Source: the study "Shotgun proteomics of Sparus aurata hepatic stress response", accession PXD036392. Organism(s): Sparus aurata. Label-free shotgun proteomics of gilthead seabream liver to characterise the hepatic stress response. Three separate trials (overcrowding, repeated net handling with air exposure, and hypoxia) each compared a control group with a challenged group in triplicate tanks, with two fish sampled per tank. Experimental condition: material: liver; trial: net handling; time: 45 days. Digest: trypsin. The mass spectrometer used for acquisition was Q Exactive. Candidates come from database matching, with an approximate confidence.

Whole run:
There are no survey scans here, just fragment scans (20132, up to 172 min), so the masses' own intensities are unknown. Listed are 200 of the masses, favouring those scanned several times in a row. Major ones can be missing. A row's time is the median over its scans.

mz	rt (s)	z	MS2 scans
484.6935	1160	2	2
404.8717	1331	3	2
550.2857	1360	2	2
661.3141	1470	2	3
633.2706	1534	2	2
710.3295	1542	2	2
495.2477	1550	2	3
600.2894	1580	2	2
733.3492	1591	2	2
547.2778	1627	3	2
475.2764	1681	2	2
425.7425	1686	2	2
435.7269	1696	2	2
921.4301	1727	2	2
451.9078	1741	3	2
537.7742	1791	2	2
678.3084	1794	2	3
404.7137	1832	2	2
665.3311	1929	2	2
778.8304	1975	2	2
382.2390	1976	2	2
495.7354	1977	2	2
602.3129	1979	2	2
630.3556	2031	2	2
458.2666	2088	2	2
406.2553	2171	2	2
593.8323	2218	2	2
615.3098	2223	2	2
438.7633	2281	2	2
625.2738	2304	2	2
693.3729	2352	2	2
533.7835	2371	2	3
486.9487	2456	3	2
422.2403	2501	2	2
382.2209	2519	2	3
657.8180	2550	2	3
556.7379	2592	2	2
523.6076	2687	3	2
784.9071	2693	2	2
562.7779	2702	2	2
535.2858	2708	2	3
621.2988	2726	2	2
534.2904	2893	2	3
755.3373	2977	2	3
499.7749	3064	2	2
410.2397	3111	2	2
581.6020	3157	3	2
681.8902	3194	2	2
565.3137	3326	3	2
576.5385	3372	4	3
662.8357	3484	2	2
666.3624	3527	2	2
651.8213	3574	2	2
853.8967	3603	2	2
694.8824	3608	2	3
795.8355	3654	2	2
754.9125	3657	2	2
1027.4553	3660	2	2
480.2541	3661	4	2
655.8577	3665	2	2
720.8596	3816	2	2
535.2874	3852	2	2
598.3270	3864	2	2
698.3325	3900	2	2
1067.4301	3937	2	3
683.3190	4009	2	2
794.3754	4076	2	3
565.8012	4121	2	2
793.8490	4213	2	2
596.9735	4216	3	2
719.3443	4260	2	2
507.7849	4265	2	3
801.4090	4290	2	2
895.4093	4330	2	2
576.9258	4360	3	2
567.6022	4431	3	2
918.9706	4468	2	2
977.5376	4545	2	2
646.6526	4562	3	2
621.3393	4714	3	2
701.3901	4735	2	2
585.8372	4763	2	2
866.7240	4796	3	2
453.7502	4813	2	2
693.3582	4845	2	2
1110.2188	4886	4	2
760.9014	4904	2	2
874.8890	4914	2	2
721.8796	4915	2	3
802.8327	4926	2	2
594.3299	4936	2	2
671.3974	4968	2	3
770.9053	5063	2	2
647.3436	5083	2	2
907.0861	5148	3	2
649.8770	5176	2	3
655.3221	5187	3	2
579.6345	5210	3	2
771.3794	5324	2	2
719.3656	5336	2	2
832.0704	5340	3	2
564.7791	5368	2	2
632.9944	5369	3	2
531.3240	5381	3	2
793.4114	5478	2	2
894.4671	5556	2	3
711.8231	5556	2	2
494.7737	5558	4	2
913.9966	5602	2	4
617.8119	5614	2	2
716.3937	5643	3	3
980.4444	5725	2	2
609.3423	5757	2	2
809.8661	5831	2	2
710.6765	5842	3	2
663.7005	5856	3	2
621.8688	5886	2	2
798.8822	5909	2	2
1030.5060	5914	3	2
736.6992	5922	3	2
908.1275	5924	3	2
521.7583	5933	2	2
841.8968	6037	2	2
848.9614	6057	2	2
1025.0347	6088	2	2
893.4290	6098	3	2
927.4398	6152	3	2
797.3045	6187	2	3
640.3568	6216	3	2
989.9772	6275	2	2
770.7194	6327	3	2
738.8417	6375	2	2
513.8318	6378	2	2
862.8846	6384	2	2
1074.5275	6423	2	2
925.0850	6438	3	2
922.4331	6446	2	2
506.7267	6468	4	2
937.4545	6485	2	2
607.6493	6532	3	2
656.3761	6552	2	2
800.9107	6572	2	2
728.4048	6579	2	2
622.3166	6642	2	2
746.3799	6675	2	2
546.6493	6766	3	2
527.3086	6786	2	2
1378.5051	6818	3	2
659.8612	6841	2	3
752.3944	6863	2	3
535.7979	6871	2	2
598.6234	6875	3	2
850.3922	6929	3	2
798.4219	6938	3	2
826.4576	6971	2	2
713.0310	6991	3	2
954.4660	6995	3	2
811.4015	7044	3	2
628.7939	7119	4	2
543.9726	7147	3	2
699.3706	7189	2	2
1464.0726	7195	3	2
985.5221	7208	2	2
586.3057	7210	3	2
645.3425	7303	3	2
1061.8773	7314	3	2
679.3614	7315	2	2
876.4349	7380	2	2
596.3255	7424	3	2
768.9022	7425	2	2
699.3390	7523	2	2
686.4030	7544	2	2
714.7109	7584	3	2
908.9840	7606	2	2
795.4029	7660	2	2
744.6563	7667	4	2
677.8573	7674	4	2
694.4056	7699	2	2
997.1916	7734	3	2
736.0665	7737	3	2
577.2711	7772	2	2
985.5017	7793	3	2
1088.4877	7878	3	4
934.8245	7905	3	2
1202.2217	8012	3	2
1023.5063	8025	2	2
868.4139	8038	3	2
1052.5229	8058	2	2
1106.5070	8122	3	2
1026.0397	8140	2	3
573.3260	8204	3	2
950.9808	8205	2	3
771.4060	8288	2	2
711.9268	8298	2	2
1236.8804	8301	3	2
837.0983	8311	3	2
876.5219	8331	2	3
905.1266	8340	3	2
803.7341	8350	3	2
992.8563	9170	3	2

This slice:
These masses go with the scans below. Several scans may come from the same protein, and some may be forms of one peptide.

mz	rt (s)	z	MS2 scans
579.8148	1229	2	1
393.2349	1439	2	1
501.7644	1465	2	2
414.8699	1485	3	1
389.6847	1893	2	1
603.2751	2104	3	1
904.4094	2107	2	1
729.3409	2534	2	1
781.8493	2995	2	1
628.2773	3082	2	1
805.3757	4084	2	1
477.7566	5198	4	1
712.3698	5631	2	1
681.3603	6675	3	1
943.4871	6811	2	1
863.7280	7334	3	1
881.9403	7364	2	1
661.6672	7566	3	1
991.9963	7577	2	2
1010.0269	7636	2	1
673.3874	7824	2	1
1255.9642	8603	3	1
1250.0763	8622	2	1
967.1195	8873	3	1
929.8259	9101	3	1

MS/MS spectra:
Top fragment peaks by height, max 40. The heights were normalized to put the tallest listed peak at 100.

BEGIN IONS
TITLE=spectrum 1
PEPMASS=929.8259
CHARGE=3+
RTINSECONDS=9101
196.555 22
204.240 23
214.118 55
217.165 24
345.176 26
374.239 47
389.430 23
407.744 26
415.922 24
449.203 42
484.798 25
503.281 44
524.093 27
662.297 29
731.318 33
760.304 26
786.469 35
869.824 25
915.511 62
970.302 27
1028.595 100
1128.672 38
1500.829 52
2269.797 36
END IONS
Proposed sequence: NVSTSTDAVSVVQGSDLVIEAIVENLK
Estimated confidence: weak
Protein: 3-hydroxyacyl-CoA dehydrogenase (HADH, A0A671WSK9), if the peptide is right
Peak annotations:
  374.239 y3
  503.281 y4
  786.469 y7
  915.511 y8
  1028.595 y9
  214.118 b2

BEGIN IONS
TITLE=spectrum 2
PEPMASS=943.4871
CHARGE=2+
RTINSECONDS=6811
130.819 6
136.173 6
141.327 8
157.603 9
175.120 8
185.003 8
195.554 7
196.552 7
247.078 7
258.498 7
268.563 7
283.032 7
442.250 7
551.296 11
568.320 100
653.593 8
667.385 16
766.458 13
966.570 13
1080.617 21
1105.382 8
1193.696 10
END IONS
Proposed sequence: EFSEEALNSLVVPPAQR
Estimated confidence: strong
Protein: ADP-ribose pyrophosphatase, mitochondrial (NUDT9, A0A671U0Q1)
Peak annotations:
  175.120 y1
  568.320 y5
  667.385 y6
  766.458 y7
  966.570 y9
  1080.617 y10
  1193.696 y11
  551.296 y5-NH3

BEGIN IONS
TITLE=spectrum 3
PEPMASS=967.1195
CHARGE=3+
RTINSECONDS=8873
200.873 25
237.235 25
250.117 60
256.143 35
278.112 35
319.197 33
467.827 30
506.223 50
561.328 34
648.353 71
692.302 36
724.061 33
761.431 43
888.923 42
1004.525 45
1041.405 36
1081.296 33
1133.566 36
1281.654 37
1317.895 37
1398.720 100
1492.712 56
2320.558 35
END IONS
Proposed sequence: NYLDWLTSMPWGTNSEENLSLETAK
Estimated confidence: strong
Protein: endopeptidase La (LONP1, A0A671UXJ5)
Peak annotations:
  319.197 y3
  561.328 y5
  648.353 y6
  761.431 y7
  1004.525 y9
  1133.566 y10
  1492.712 y14
  278.112 b2
  506.223 b4
  692.302 b5
  250.117 a2

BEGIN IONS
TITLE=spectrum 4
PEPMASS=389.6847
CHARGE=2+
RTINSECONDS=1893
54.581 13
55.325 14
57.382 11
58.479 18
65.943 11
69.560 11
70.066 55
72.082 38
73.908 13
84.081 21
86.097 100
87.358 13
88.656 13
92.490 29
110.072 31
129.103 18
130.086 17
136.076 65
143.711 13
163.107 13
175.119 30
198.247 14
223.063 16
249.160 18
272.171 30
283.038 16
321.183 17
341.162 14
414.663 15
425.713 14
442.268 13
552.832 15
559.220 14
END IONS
Proposed sequence: KNC[Carbamidomethyl]SGGR
Estimated confidence: weak
Protein: Tweety family member 1 (leng9, A0A671XMB9), if the peptide is right
Peak annotations:
  175.119 y1
  84.081 imm. K-NH3

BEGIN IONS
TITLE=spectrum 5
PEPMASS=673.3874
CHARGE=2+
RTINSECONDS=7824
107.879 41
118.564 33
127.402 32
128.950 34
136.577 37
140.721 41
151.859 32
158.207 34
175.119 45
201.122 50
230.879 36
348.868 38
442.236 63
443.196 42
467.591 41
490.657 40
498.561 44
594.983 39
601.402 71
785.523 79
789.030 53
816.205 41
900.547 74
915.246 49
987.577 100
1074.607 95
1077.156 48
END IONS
Proposed sequence: ASISSDALSLLIR
Estimated confidence: very strong
Protein: endopeptidase La (LONP1, A0A671UXJ5)
Peak annotations:
  175.119 y1
  601.402 y5
  785.523 y7
  900.547 y8
  987.577 y9
  1074.607 y10

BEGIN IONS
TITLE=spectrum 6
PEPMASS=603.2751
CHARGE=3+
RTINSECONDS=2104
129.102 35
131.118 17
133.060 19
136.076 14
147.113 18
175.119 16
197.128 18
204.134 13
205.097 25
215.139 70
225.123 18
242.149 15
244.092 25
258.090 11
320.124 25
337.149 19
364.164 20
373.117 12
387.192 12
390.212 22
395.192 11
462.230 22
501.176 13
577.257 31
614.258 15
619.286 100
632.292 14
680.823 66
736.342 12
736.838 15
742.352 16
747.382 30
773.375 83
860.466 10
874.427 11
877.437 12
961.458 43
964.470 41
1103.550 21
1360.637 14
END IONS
Proposed sequence: FGDQPC[Carbamidomethyl]DQLKPSAC[Carbamidomethyl]GK
Estimated confidence: very strong
Protein: C-type lectin domain-containing protein (LOC115589121, A0A671TQJ0)
Peak annotations:
  147.113 y1
  204.134 y2
  364.164 y3
  619.286 y6
  747.382 y7
  860.466 y8
  1103.550 y10
  632.292 y11++
  1360.637 y12
  680.823 y12++
  205.097 b2
  320.124 b3
  129.102 y1-H2O
  736.342 y13-NH3++
  373.117 internal PC[Carbamidomethyl]D
  501.176 internal DQPC[Carbamidomethyl]
  614.258 internal PC[Carbamidomethyl]DQL
  742.352 internal PC[Carbamidomethyl]DQLK
  736.838 y13-NH3++ iso1
Probably mixed in: EISTPVDTADR/2 at m/z 602.30, with y1 175.119, y4 462.230, y5 577.257, y7 773.375, y8 874.427, y9 961.458

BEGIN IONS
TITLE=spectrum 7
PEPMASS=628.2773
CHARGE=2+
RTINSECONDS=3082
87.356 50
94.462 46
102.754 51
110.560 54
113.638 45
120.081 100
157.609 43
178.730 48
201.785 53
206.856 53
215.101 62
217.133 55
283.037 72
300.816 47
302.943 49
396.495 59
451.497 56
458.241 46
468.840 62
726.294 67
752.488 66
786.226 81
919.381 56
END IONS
Proposed sequence: DVAPFSEDTM[Oxidation]K
Estimated confidence: weak
Protein: Dolichyl-diphosphooligosaccharide--protein glycosyltransferase subunit 1 (RPN1, A0A671VF76), if the peptide is right
Peak annotations:
  726.294 y6
  215.101 b2
  120.081 imm. F

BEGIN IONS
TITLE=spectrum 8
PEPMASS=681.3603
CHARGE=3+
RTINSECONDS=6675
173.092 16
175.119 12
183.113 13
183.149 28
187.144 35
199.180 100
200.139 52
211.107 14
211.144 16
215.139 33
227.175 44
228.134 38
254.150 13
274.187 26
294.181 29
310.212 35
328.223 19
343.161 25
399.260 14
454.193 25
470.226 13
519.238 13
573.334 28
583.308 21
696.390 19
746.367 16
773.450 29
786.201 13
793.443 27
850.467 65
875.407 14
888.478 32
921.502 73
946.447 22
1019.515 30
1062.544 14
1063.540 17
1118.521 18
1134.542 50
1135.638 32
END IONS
Proposed sequence: ILTESGLPITAAENLDDAAK
Estimated confidence: strong
Protein: Succinate--CoA ligase [GDP-forming] subunit beta, mitochondrial (SUCLG2, A0A671V0Y0)
Peak annotations:
  519.238 y5
  746.367 y7
  875.407 y8
  946.447 y9
  1118.521 y11
  227.175 b2
  328.223 b3
  200.139 y2-H2O
  310.212 b3-H2O
  583.308 b6-H2O
  696.390 b7-H2O
  793.443 b8-H2O
  199.180 a2
  343.161 internal NLD

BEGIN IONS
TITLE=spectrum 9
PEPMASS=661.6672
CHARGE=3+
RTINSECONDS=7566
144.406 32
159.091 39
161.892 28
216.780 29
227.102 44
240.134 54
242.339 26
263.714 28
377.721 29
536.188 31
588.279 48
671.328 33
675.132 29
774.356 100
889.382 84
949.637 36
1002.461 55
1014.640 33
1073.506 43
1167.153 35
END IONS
Proposed sequence: LTSLPETPAAIDWSYYR
Estimated confidence: strong
Protein: ATP synthase subunit d, mitochondrial (LOC115584057, A0A671TY78)
Peak annotations:
  588.279 y4
  774.356 y5
  889.382 y6
  1002.461 y7
  1073.506 y8
  227.102 internal PE
  240.134 internal PAA
  159.091 imm. W

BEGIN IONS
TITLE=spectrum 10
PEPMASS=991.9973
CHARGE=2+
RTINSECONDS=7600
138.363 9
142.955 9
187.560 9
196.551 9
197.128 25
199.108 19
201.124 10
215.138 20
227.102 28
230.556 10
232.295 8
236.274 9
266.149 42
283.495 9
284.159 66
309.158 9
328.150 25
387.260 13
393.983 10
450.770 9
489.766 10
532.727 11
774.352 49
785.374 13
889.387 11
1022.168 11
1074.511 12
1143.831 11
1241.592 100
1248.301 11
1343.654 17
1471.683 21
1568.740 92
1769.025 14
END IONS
Proposed sequence: LTSLPETPAAIDWSYYR
Estimated confidence: strong
Protein: ATP synthase subunit d, mitochondrial (LOC115584057, A0A671TY78)
Peak annotations:
  774.352 y5
  889.387 y6
  1241.592 y10
  1471.683 y12
  1568.740 y13
  215.138 b2
  197.128 b2-H2O
  284.159 b3-H2O
  199.108 internal TP
  201.124 internal SL
  227.102 internal PE
  328.150 internal PET

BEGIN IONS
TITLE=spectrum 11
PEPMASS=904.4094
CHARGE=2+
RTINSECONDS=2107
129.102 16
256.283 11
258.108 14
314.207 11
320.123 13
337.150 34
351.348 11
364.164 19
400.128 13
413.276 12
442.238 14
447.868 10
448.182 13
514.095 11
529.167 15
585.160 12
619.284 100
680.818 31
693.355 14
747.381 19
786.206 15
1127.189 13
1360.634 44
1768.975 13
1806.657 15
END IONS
The same neutral mass as scan 6, in a different charge state and at about the same time. The peaks in common include that scan's b3, y3, y6, y7, y12 and y12++.
Proposed sequence: FGDQPC[Carbamidomethyl]DQLKPSAC[Carbamidomethyl]GK
Estimated confidence: strong
Protein: C-type lectin domain-containing protein (LOC115589121, A0A671TQJ0)
Peak annotations:
  364.164 y3
  619.284 y6
  747.381 y7
  1360.634 y12
  680.818 y12++
  320.123 b3
  448.182 b4
  129.102 y1-H2O

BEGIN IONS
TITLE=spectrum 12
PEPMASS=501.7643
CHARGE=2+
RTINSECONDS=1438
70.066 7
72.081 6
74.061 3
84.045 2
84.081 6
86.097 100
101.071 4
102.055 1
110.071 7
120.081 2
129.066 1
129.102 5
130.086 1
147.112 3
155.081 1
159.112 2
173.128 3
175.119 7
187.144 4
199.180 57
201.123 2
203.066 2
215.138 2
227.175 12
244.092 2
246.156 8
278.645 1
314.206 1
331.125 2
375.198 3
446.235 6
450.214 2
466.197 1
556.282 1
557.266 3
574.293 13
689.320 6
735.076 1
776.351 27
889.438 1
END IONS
Proposed sequence: LLSDQAEAR
Estimated confidence: very strong
Protein: Ribosomal protein L19 (RPL19, A0A671W369)
Peak annotations:
  175.119 y1
  246.156 y2
  375.198 y3
  446.235 y4
  574.293 y5
  689.320 y6
  776.351 y7
  889.438 y8
  227.175 b2
  314.206 b3
  556.282 y5-H2O
  557.266 y5-NH3
  278.645 y5-H2O++
  199.180 a2
  173.128 internal LS-CO
  201.123 internal LS
  203.066 internal SD
  244.092 internal DQ
  331.125 internal SDQ
  84.045 imm. E-H2O
  86.097 imm. L/I
  101.071 imm. Q
  102.055 imm. E

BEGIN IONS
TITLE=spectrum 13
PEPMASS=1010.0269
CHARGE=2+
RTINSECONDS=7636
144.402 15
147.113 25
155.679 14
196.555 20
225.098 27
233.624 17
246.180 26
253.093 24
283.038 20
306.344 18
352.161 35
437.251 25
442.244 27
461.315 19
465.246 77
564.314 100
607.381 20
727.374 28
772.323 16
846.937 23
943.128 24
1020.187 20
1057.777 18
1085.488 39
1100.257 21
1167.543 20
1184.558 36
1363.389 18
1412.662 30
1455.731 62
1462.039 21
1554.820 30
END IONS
Proposed sequence: LVDHVYDDQVIDFLTVK
Estimated confidence: very strong
Protein: Dolichyl-diphosphooligosaccharide--protein glycosyltransferase subunit 1 (RPN1, A0A671VF76)
Peak annotations:
  147.113 y1
  246.180 y2
  607.381 y5
  1455.731 y12
  1554.820 y13
  465.246 b4
  564.314 b5
  727.374 b6
  1085.488 b9
  1184.558 b10
  1412.662 b12
  1167.543 b10-NH3
  437.251 a4
  225.098 internal DH-CO
  253.093 internal DH
  352.161 internal VDH

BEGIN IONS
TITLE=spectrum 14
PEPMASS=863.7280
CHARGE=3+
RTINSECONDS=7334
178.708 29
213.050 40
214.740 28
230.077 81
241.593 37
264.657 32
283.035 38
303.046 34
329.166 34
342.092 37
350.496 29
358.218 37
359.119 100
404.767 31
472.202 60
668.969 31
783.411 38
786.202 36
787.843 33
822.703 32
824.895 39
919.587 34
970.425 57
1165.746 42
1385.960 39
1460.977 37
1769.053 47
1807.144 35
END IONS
Proposed sequence: NDEIIEYGPFRDVAPFSEDTM[Oxidation]K
Estimated confidence: weak
Protein: Dolichyl-diphosphooligosaccharide--protein glycosyltransferase subunit 1 (RPN1, A0A671VF76), if the peptide is right
Peak annotations:
  970.425 y8
  230.077 b2
  359.119 b3
  472.202 b4
  213.050 b2-NH3
  342.092 b3-NH3

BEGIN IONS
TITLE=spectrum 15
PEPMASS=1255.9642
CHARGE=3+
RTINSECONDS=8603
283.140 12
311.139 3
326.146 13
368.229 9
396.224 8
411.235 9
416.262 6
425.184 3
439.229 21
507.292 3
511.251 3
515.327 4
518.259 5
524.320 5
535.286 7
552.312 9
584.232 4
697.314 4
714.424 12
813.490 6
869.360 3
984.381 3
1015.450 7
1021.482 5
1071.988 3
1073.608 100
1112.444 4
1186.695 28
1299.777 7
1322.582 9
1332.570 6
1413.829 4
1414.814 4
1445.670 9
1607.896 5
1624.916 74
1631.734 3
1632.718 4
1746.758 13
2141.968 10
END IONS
Proposed sequence: YFNPIGAHC[Carbamidomethyl]SGQIGEDPQGIPNNLLPYVAQVAIGR
Estimated confidence: strong
Protein: UDP-glucose 4-epimerase (GALE, A0A671YU19)
Peak annotations:
  416.262 y4
  515.327 y5
  714.424 y7
  813.490 y8
  1073.608 y10
  1186.695 y11
  1299.777 y12
  1413.829 y13
  1624.916 y15
  311.139 b2
  425.184 b3
  1332.570 b12
  1445.670 b13
  1631.734 b15
  1746.758 b16
  2141.968 b20
  1607.896 y15-NH3
  283.140 a2
  326.146 internal PNN
  396.224 internal PQGI
  439.229 internal IPNN
  552.312 internal PNNLL

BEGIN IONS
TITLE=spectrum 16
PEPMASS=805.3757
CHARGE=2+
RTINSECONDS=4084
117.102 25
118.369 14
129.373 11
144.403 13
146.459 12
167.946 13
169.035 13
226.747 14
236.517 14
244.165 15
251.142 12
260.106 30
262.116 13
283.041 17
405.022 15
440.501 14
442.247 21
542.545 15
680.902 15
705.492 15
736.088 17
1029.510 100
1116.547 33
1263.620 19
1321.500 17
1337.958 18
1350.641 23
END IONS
Proposed sequence: VC[Carbamidomethyl]SFSPC[Carbamidomethyl]IEQVQR
Estimated confidence: strong
Protein: tRNA (adenine(58)-N(1))-methyltransferase catalytic subunit TRMT61A (TRMT61A, A0A671XBG7)
Peak annotations:
  1029.510 y8
  1116.547 y9
  1263.620 y10
  1350.641 y11
  260.106 b2

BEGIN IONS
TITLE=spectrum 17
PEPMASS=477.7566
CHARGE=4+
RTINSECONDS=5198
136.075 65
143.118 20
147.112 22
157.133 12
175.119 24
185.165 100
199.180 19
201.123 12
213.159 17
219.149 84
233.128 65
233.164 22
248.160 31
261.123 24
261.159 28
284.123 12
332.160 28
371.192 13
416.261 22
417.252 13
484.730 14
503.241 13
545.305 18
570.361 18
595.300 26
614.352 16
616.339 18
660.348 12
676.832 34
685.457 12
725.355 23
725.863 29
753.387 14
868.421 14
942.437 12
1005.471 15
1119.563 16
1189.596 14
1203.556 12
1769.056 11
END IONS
Proposed sequence: VLFVPYALHDRDAYTK
Estimated confidence: very strong
Protein: dipeptidase E (si:dkey-69o16.5, A0A671V2F8)
Peak annotations:
  147.112 y1
  248.160 y2
  753.387 y6
  868.421 y7
  1005.471 y8
  503.241 y8++
  1189.596 y10
  595.300 y10++
  676.832 y11++
  725.355 y12++
  213.159 b2
  185.165 a2
  332.160 internal PYA
  136.075 imm. Y
  725.863 y12++ iso1

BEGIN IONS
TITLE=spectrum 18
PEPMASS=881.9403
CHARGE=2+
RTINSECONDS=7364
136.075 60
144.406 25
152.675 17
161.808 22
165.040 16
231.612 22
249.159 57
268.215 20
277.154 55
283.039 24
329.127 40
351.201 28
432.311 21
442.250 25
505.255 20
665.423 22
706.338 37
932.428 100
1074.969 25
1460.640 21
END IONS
Proposed sequence: YILPAC[Carbamidomethyl]IPEPDFAEK
Estimated confidence: weak
Protein: coagulation factor Xa (F10, A0A671UHU0), if the peptide is right
Peak annotations:
  706.338 y6
  932.428 y8
  277.154 b2
  249.159 a2
  329.127 internal PAC[Carbamidomethyl]
  136.075 imm. Y

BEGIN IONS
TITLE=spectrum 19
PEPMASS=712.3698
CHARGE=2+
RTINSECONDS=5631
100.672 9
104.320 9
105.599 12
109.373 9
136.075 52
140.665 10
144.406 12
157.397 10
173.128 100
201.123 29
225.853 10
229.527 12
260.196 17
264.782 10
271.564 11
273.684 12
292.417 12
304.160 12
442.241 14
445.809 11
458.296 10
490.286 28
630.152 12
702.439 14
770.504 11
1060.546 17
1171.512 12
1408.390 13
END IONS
Proposed sequence: SLYDNELVTEIK
Estimated confidence: strong
Protein: dipeptidase E (si:dkey-69o16.5, A0A671V2F8)
Peak annotations:
  260.196 y2
  490.286 y4
  702.439 y6
  1060.546 y9
  201.123 b2
  173.128 a2
  136.075 imm. Y

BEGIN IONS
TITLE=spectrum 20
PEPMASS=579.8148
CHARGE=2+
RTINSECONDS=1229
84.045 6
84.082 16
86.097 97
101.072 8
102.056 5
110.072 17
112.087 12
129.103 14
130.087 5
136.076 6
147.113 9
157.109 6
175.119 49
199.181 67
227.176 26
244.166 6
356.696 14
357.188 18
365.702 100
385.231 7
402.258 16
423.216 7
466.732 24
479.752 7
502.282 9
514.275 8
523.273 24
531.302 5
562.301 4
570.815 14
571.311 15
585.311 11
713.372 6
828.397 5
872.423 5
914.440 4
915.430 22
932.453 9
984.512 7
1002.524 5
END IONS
Against scan 12, this peptide measures about 156.10 Da heavier. The peaks in common include that scan's b2 and y1. Moved by the same mass: that scan's y2 to 402.258 (y3 here), y3 to 531.302 (y4 here), y7 to 932.453 (y8 here).
Proposed sequence: LLSDQAEARR
Estimated confidence: very strong
Protein: Ribosomal protein L19 (RPL19, A0A671W369)
Peak annotations:
  175.119 y1
  402.258 y3
  531.302 y4
  365.702 y6++
  423.216 y7++
  932.453 y8
  466.732 y8++
  523.273 y9++
  227.176 b2
  984.512 b9
  157.109 y1-H2O
  385.231 y3-NH3
  514.275 y4-NH3
  585.311 y5-NH3
  713.372 y6-NH3
  356.696 y6-H2O++
  357.188 y6-NH3++
  914.440 y8-H2O
  915.430 y8-NH3
  199.181 a2
  570.815 precursor-H2O++
  84.045 imm. E-H2O
  86.097 imm. L/I
  101.072 imm. Q
  102.056 imm. E
  112.087 imm. R-NH3

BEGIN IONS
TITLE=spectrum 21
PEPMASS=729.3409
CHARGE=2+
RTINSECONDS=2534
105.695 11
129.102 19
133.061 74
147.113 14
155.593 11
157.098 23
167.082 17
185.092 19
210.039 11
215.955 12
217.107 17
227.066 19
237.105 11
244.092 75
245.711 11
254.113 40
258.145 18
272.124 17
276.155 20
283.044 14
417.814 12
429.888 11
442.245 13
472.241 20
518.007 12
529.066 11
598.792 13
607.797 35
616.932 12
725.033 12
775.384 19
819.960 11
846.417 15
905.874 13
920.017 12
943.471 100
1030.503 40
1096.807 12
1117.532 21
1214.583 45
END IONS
Proposed sequence: DQPSSPAEQLEEK
Estimated confidence: very strong
Protein: endopeptidase La (LONP1, A0A671UXJ5)
Peak annotations:
  147.113 y1
  276.155 y2
  775.384 y6
  846.417 y7
  943.471 y8
  472.241 y8++
  1030.503 y9
  1117.532 y10
  1214.583 y11
  607.797 y11++
  244.092 b2
  129.102 y1-H2O
  258.145 y2-H2O
  598.792 y11-H2O++
  227.066 b2-NH3
  157.098 internal PS-CO
  167.082 internal PS-H2O
  185.092 internal PS
  254.113 internal PSS-H2O
  272.124 internal PSS

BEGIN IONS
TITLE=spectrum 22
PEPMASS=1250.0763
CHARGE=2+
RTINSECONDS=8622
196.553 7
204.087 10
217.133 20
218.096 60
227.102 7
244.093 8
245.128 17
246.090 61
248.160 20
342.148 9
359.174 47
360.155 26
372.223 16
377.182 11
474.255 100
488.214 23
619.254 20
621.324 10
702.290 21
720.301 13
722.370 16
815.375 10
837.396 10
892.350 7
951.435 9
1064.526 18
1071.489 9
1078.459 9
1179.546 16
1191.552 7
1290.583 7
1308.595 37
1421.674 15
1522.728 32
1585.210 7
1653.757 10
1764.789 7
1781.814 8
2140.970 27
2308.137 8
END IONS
Proposed sequence: NMIPFDQMTIEDLNDTFPETK
Estimated confidence: very strong
Protein: ATP synthase subunit d, mitochondrial (LOC115584057, A0A671TY78)
Peak annotations:
  248.160 y2
  474.255 y4
  621.324 y5
  722.370 y6
  837.396 y7
  951.435 y8
  1064.526 y9
  1179.546 y10
  1308.595 y11
  1421.674 y12
  1522.728 y13
  1653.757 y14
  1781.814 y15
  2140.970 y18
  246.090 b2
  359.174 b3
  1078.459 b9
  1191.552 b10
  1290.583 y11-H2O
  1764.789 y15-NH3
  342.148 b3-NH3
  218.096 a2
  217.133 internal PF-CO
  227.102 internal PE
  244.093 internal DQ
  245.128 internal PF
  360.155 internal PFD
  488.214 internal PFDQ
  619.254 internal PFDQM
  720.301 internal PFDQMT

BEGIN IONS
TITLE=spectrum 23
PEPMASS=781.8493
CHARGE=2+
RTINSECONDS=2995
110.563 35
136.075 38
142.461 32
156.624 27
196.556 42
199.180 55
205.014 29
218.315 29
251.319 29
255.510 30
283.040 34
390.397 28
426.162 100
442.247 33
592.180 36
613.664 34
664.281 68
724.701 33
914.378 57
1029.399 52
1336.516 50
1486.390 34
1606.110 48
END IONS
Proposed sequence: LISGYDSYGNTC[Carbamidomethyl]GR
Estimated confidence: strong
Protein: Choline transporter-like protein (SLC44A1, A0A671X8W3)
Peak annotations:
  664.281 y6
  914.378 y8
  1029.399 y9
  1336.516 y12
  199.180 a2
  136.075 imm. Y

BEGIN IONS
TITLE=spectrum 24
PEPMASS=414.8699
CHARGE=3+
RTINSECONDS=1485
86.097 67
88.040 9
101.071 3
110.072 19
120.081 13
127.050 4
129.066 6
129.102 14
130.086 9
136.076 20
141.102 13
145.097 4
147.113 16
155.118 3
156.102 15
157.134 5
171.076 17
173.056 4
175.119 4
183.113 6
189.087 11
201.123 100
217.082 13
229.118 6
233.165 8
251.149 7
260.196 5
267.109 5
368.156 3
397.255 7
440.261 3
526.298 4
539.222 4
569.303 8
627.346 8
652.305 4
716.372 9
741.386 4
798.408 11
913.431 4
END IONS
Proposed sequence: DITDGNTEHLK
Estimated confidence: very strong
Protein: Lectin, mannose-binding 2 (LMAN2, A0A671UNW7)
Peak annotations:
  147.113 y1
  260.196 y2
  397.255 y3
  526.298 y4
  627.346 y5
  741.386 y6
  798.408 y7
  913.431 y8
  229.118 b2
  129.102 y1-H2O
  130.086 y1-NH3
  88.040 a1
  201.123 a2
  173.056 internal DG
  189.087 internal TD-CO
  217.082 internal TD
  251.149 internal HL
  267.109 internal EH
  368.156 internal TEH
  86.097 imm. L/I
  110.072 imm. H

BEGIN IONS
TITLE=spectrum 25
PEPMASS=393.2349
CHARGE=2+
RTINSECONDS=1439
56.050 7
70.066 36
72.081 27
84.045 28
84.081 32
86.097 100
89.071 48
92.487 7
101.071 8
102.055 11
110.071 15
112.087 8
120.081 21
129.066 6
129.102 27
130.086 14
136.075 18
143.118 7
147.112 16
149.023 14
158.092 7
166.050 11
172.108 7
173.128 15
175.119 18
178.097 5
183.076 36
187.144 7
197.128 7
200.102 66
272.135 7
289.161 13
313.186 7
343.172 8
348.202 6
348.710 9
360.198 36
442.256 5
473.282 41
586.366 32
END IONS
Proposed sequence: AQILAGGR
Estimated confidence: strong
Protein: Succinate--CoA ligase [GDP-forming] subunit beta, mitochondrial (SUCLG2, A0A671V0Y0)
Peak annotations:
  175.119 y1
  289.161 y3
  360.198 y4
  473.282 y5
  586.366 y6
  200.102 b2
  313.186 b3
  158.092 y1-NH3
  272.135 y3-NH3
  343.172 y4-NH3
  183.076 b2-NH3
  172.108 a2
  129.066 internal AG
  84.045 imm. Q-NH3
  86.097 imm. L/I
  101.071 imm. Q
  112.087 imm. R-NH3

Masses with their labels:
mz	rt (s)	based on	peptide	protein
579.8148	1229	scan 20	LLSDQAEARR	RPL19
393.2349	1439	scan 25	AQILAGGR	SUCLG2
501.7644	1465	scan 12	LLSDQAEAR	RPL19
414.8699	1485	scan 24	DITDGNTEHLK	LMAN2
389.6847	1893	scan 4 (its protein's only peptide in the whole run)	KNC[Carbamidomethyl]SGGR (uncertain)	leng9, if the peptide is right (rests on one peptide)
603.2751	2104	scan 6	FGDQPC[Carbamidomethyl]DQLKPSAC[Carbamidomethyl]GK	C-type lectin domain-containing protein (A0A671TQJ0)
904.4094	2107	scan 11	FGDQPC[Carbamidomethyl]DQLKPSAC[Carbamidomethyl]GK	C-type lectin domain-containing protein (A0A671TQJ0)
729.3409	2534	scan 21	DQPSSPAEQLEEK	LONP1
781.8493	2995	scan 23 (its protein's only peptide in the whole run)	LISGYDSYGNTC[Carbamidomethyl]GR	SLC44A1 (rests on one peptide)
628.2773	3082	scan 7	DVAPFSEDTM[Oxidation]K (uncertain)	RPN1, if the peptide is right
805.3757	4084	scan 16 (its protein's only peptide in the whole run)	VC[Carbamidomethyl]SFSPC[Carbamidomethyl]IEQVQR	TRMT61A (rests on one peptide)
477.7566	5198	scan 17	VLFVPYALHDRDAYTK	si:dkey-69o16.5
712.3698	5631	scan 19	SLYDNELVTEIK	si:dkey-69o16.5
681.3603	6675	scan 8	ILTESGLPITAAENLDDAAK	SUCLG2
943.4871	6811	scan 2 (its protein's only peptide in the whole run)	EFSEEALNSLVVPPAQR	NUDT9 (rests on one peptide)
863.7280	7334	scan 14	NDEIIEYGPFRDVAPFSEDTM[Oxidation]K (uncertain)	RPN1, if the peptide is right
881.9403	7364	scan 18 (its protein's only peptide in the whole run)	YILPAC[Carbamidomethyl]IPEPDFAEK (uncertain)	F10, if the peptide is right (rests on one peptide)
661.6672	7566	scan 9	LTSLPETPAAIDWSYYR	ATP synthase subunit d, mitochondrial (A0A671TY78)
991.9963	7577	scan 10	LTSLPETPAAIDWSYYR	ATP synthase subunit d, mitochondrial (A0A671TY78)
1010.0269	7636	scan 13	LVDHVYDDQVIDFLTVK	RPN1
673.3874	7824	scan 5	ASISSDALSLLIR	LONP1
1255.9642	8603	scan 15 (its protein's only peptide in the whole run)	YFNPIGAHC[Carbamidomethyl]SGQIGEDPQGIPNNLLPYVAQVAIGR	GALE (rests on one peptide)
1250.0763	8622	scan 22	NMIPFDQMTIEDLNDTFPETK	ATP synthase subunit d, mitochondrial (A0A671TY78)
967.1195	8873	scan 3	NYLDWLTSMPWGTNSEENLSLETAK	LONP1
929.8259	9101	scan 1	NVSTSTDAVSVVQGSDLVIEAIVENLK (uncertain)	HADH, if the peptide is right

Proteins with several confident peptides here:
- Scans 3, 5 and 21: 3 peptides of endopeptidase La (LONP1, A0A671UXJ5). These scans cover residues 303-315, 519-543 and 748-760 of its 829 residues.
- Scans 8 and 25: 2 peptides of Succinate--CoA ligase [GDP-forming] subunit beta, mitochondrial (SUCLG2, A0A671V0Y0). These scans cover residues 106-113 and 426-445 of its 453 residues.
- Scans 9, 10 and 22: 2 peptides of ATP synthase subunit d, mitochondrial (LOC115584057, A0A671TY78). These scans cover residues 65-81 and 147-167 of its 184 residues.
- Scans 12 and 20: 2 peptides of Ribosomal protein L19 (RPL19, A0A671W369). These scans cover residues 154-163 of its 197 residues.
- Scans 17 and 19: 2 peptides of dipeptidase E (si:dkey-69o16.5, A0A671V2F8). These scans cover residues 37-52 and 97-108 of its 238 residues.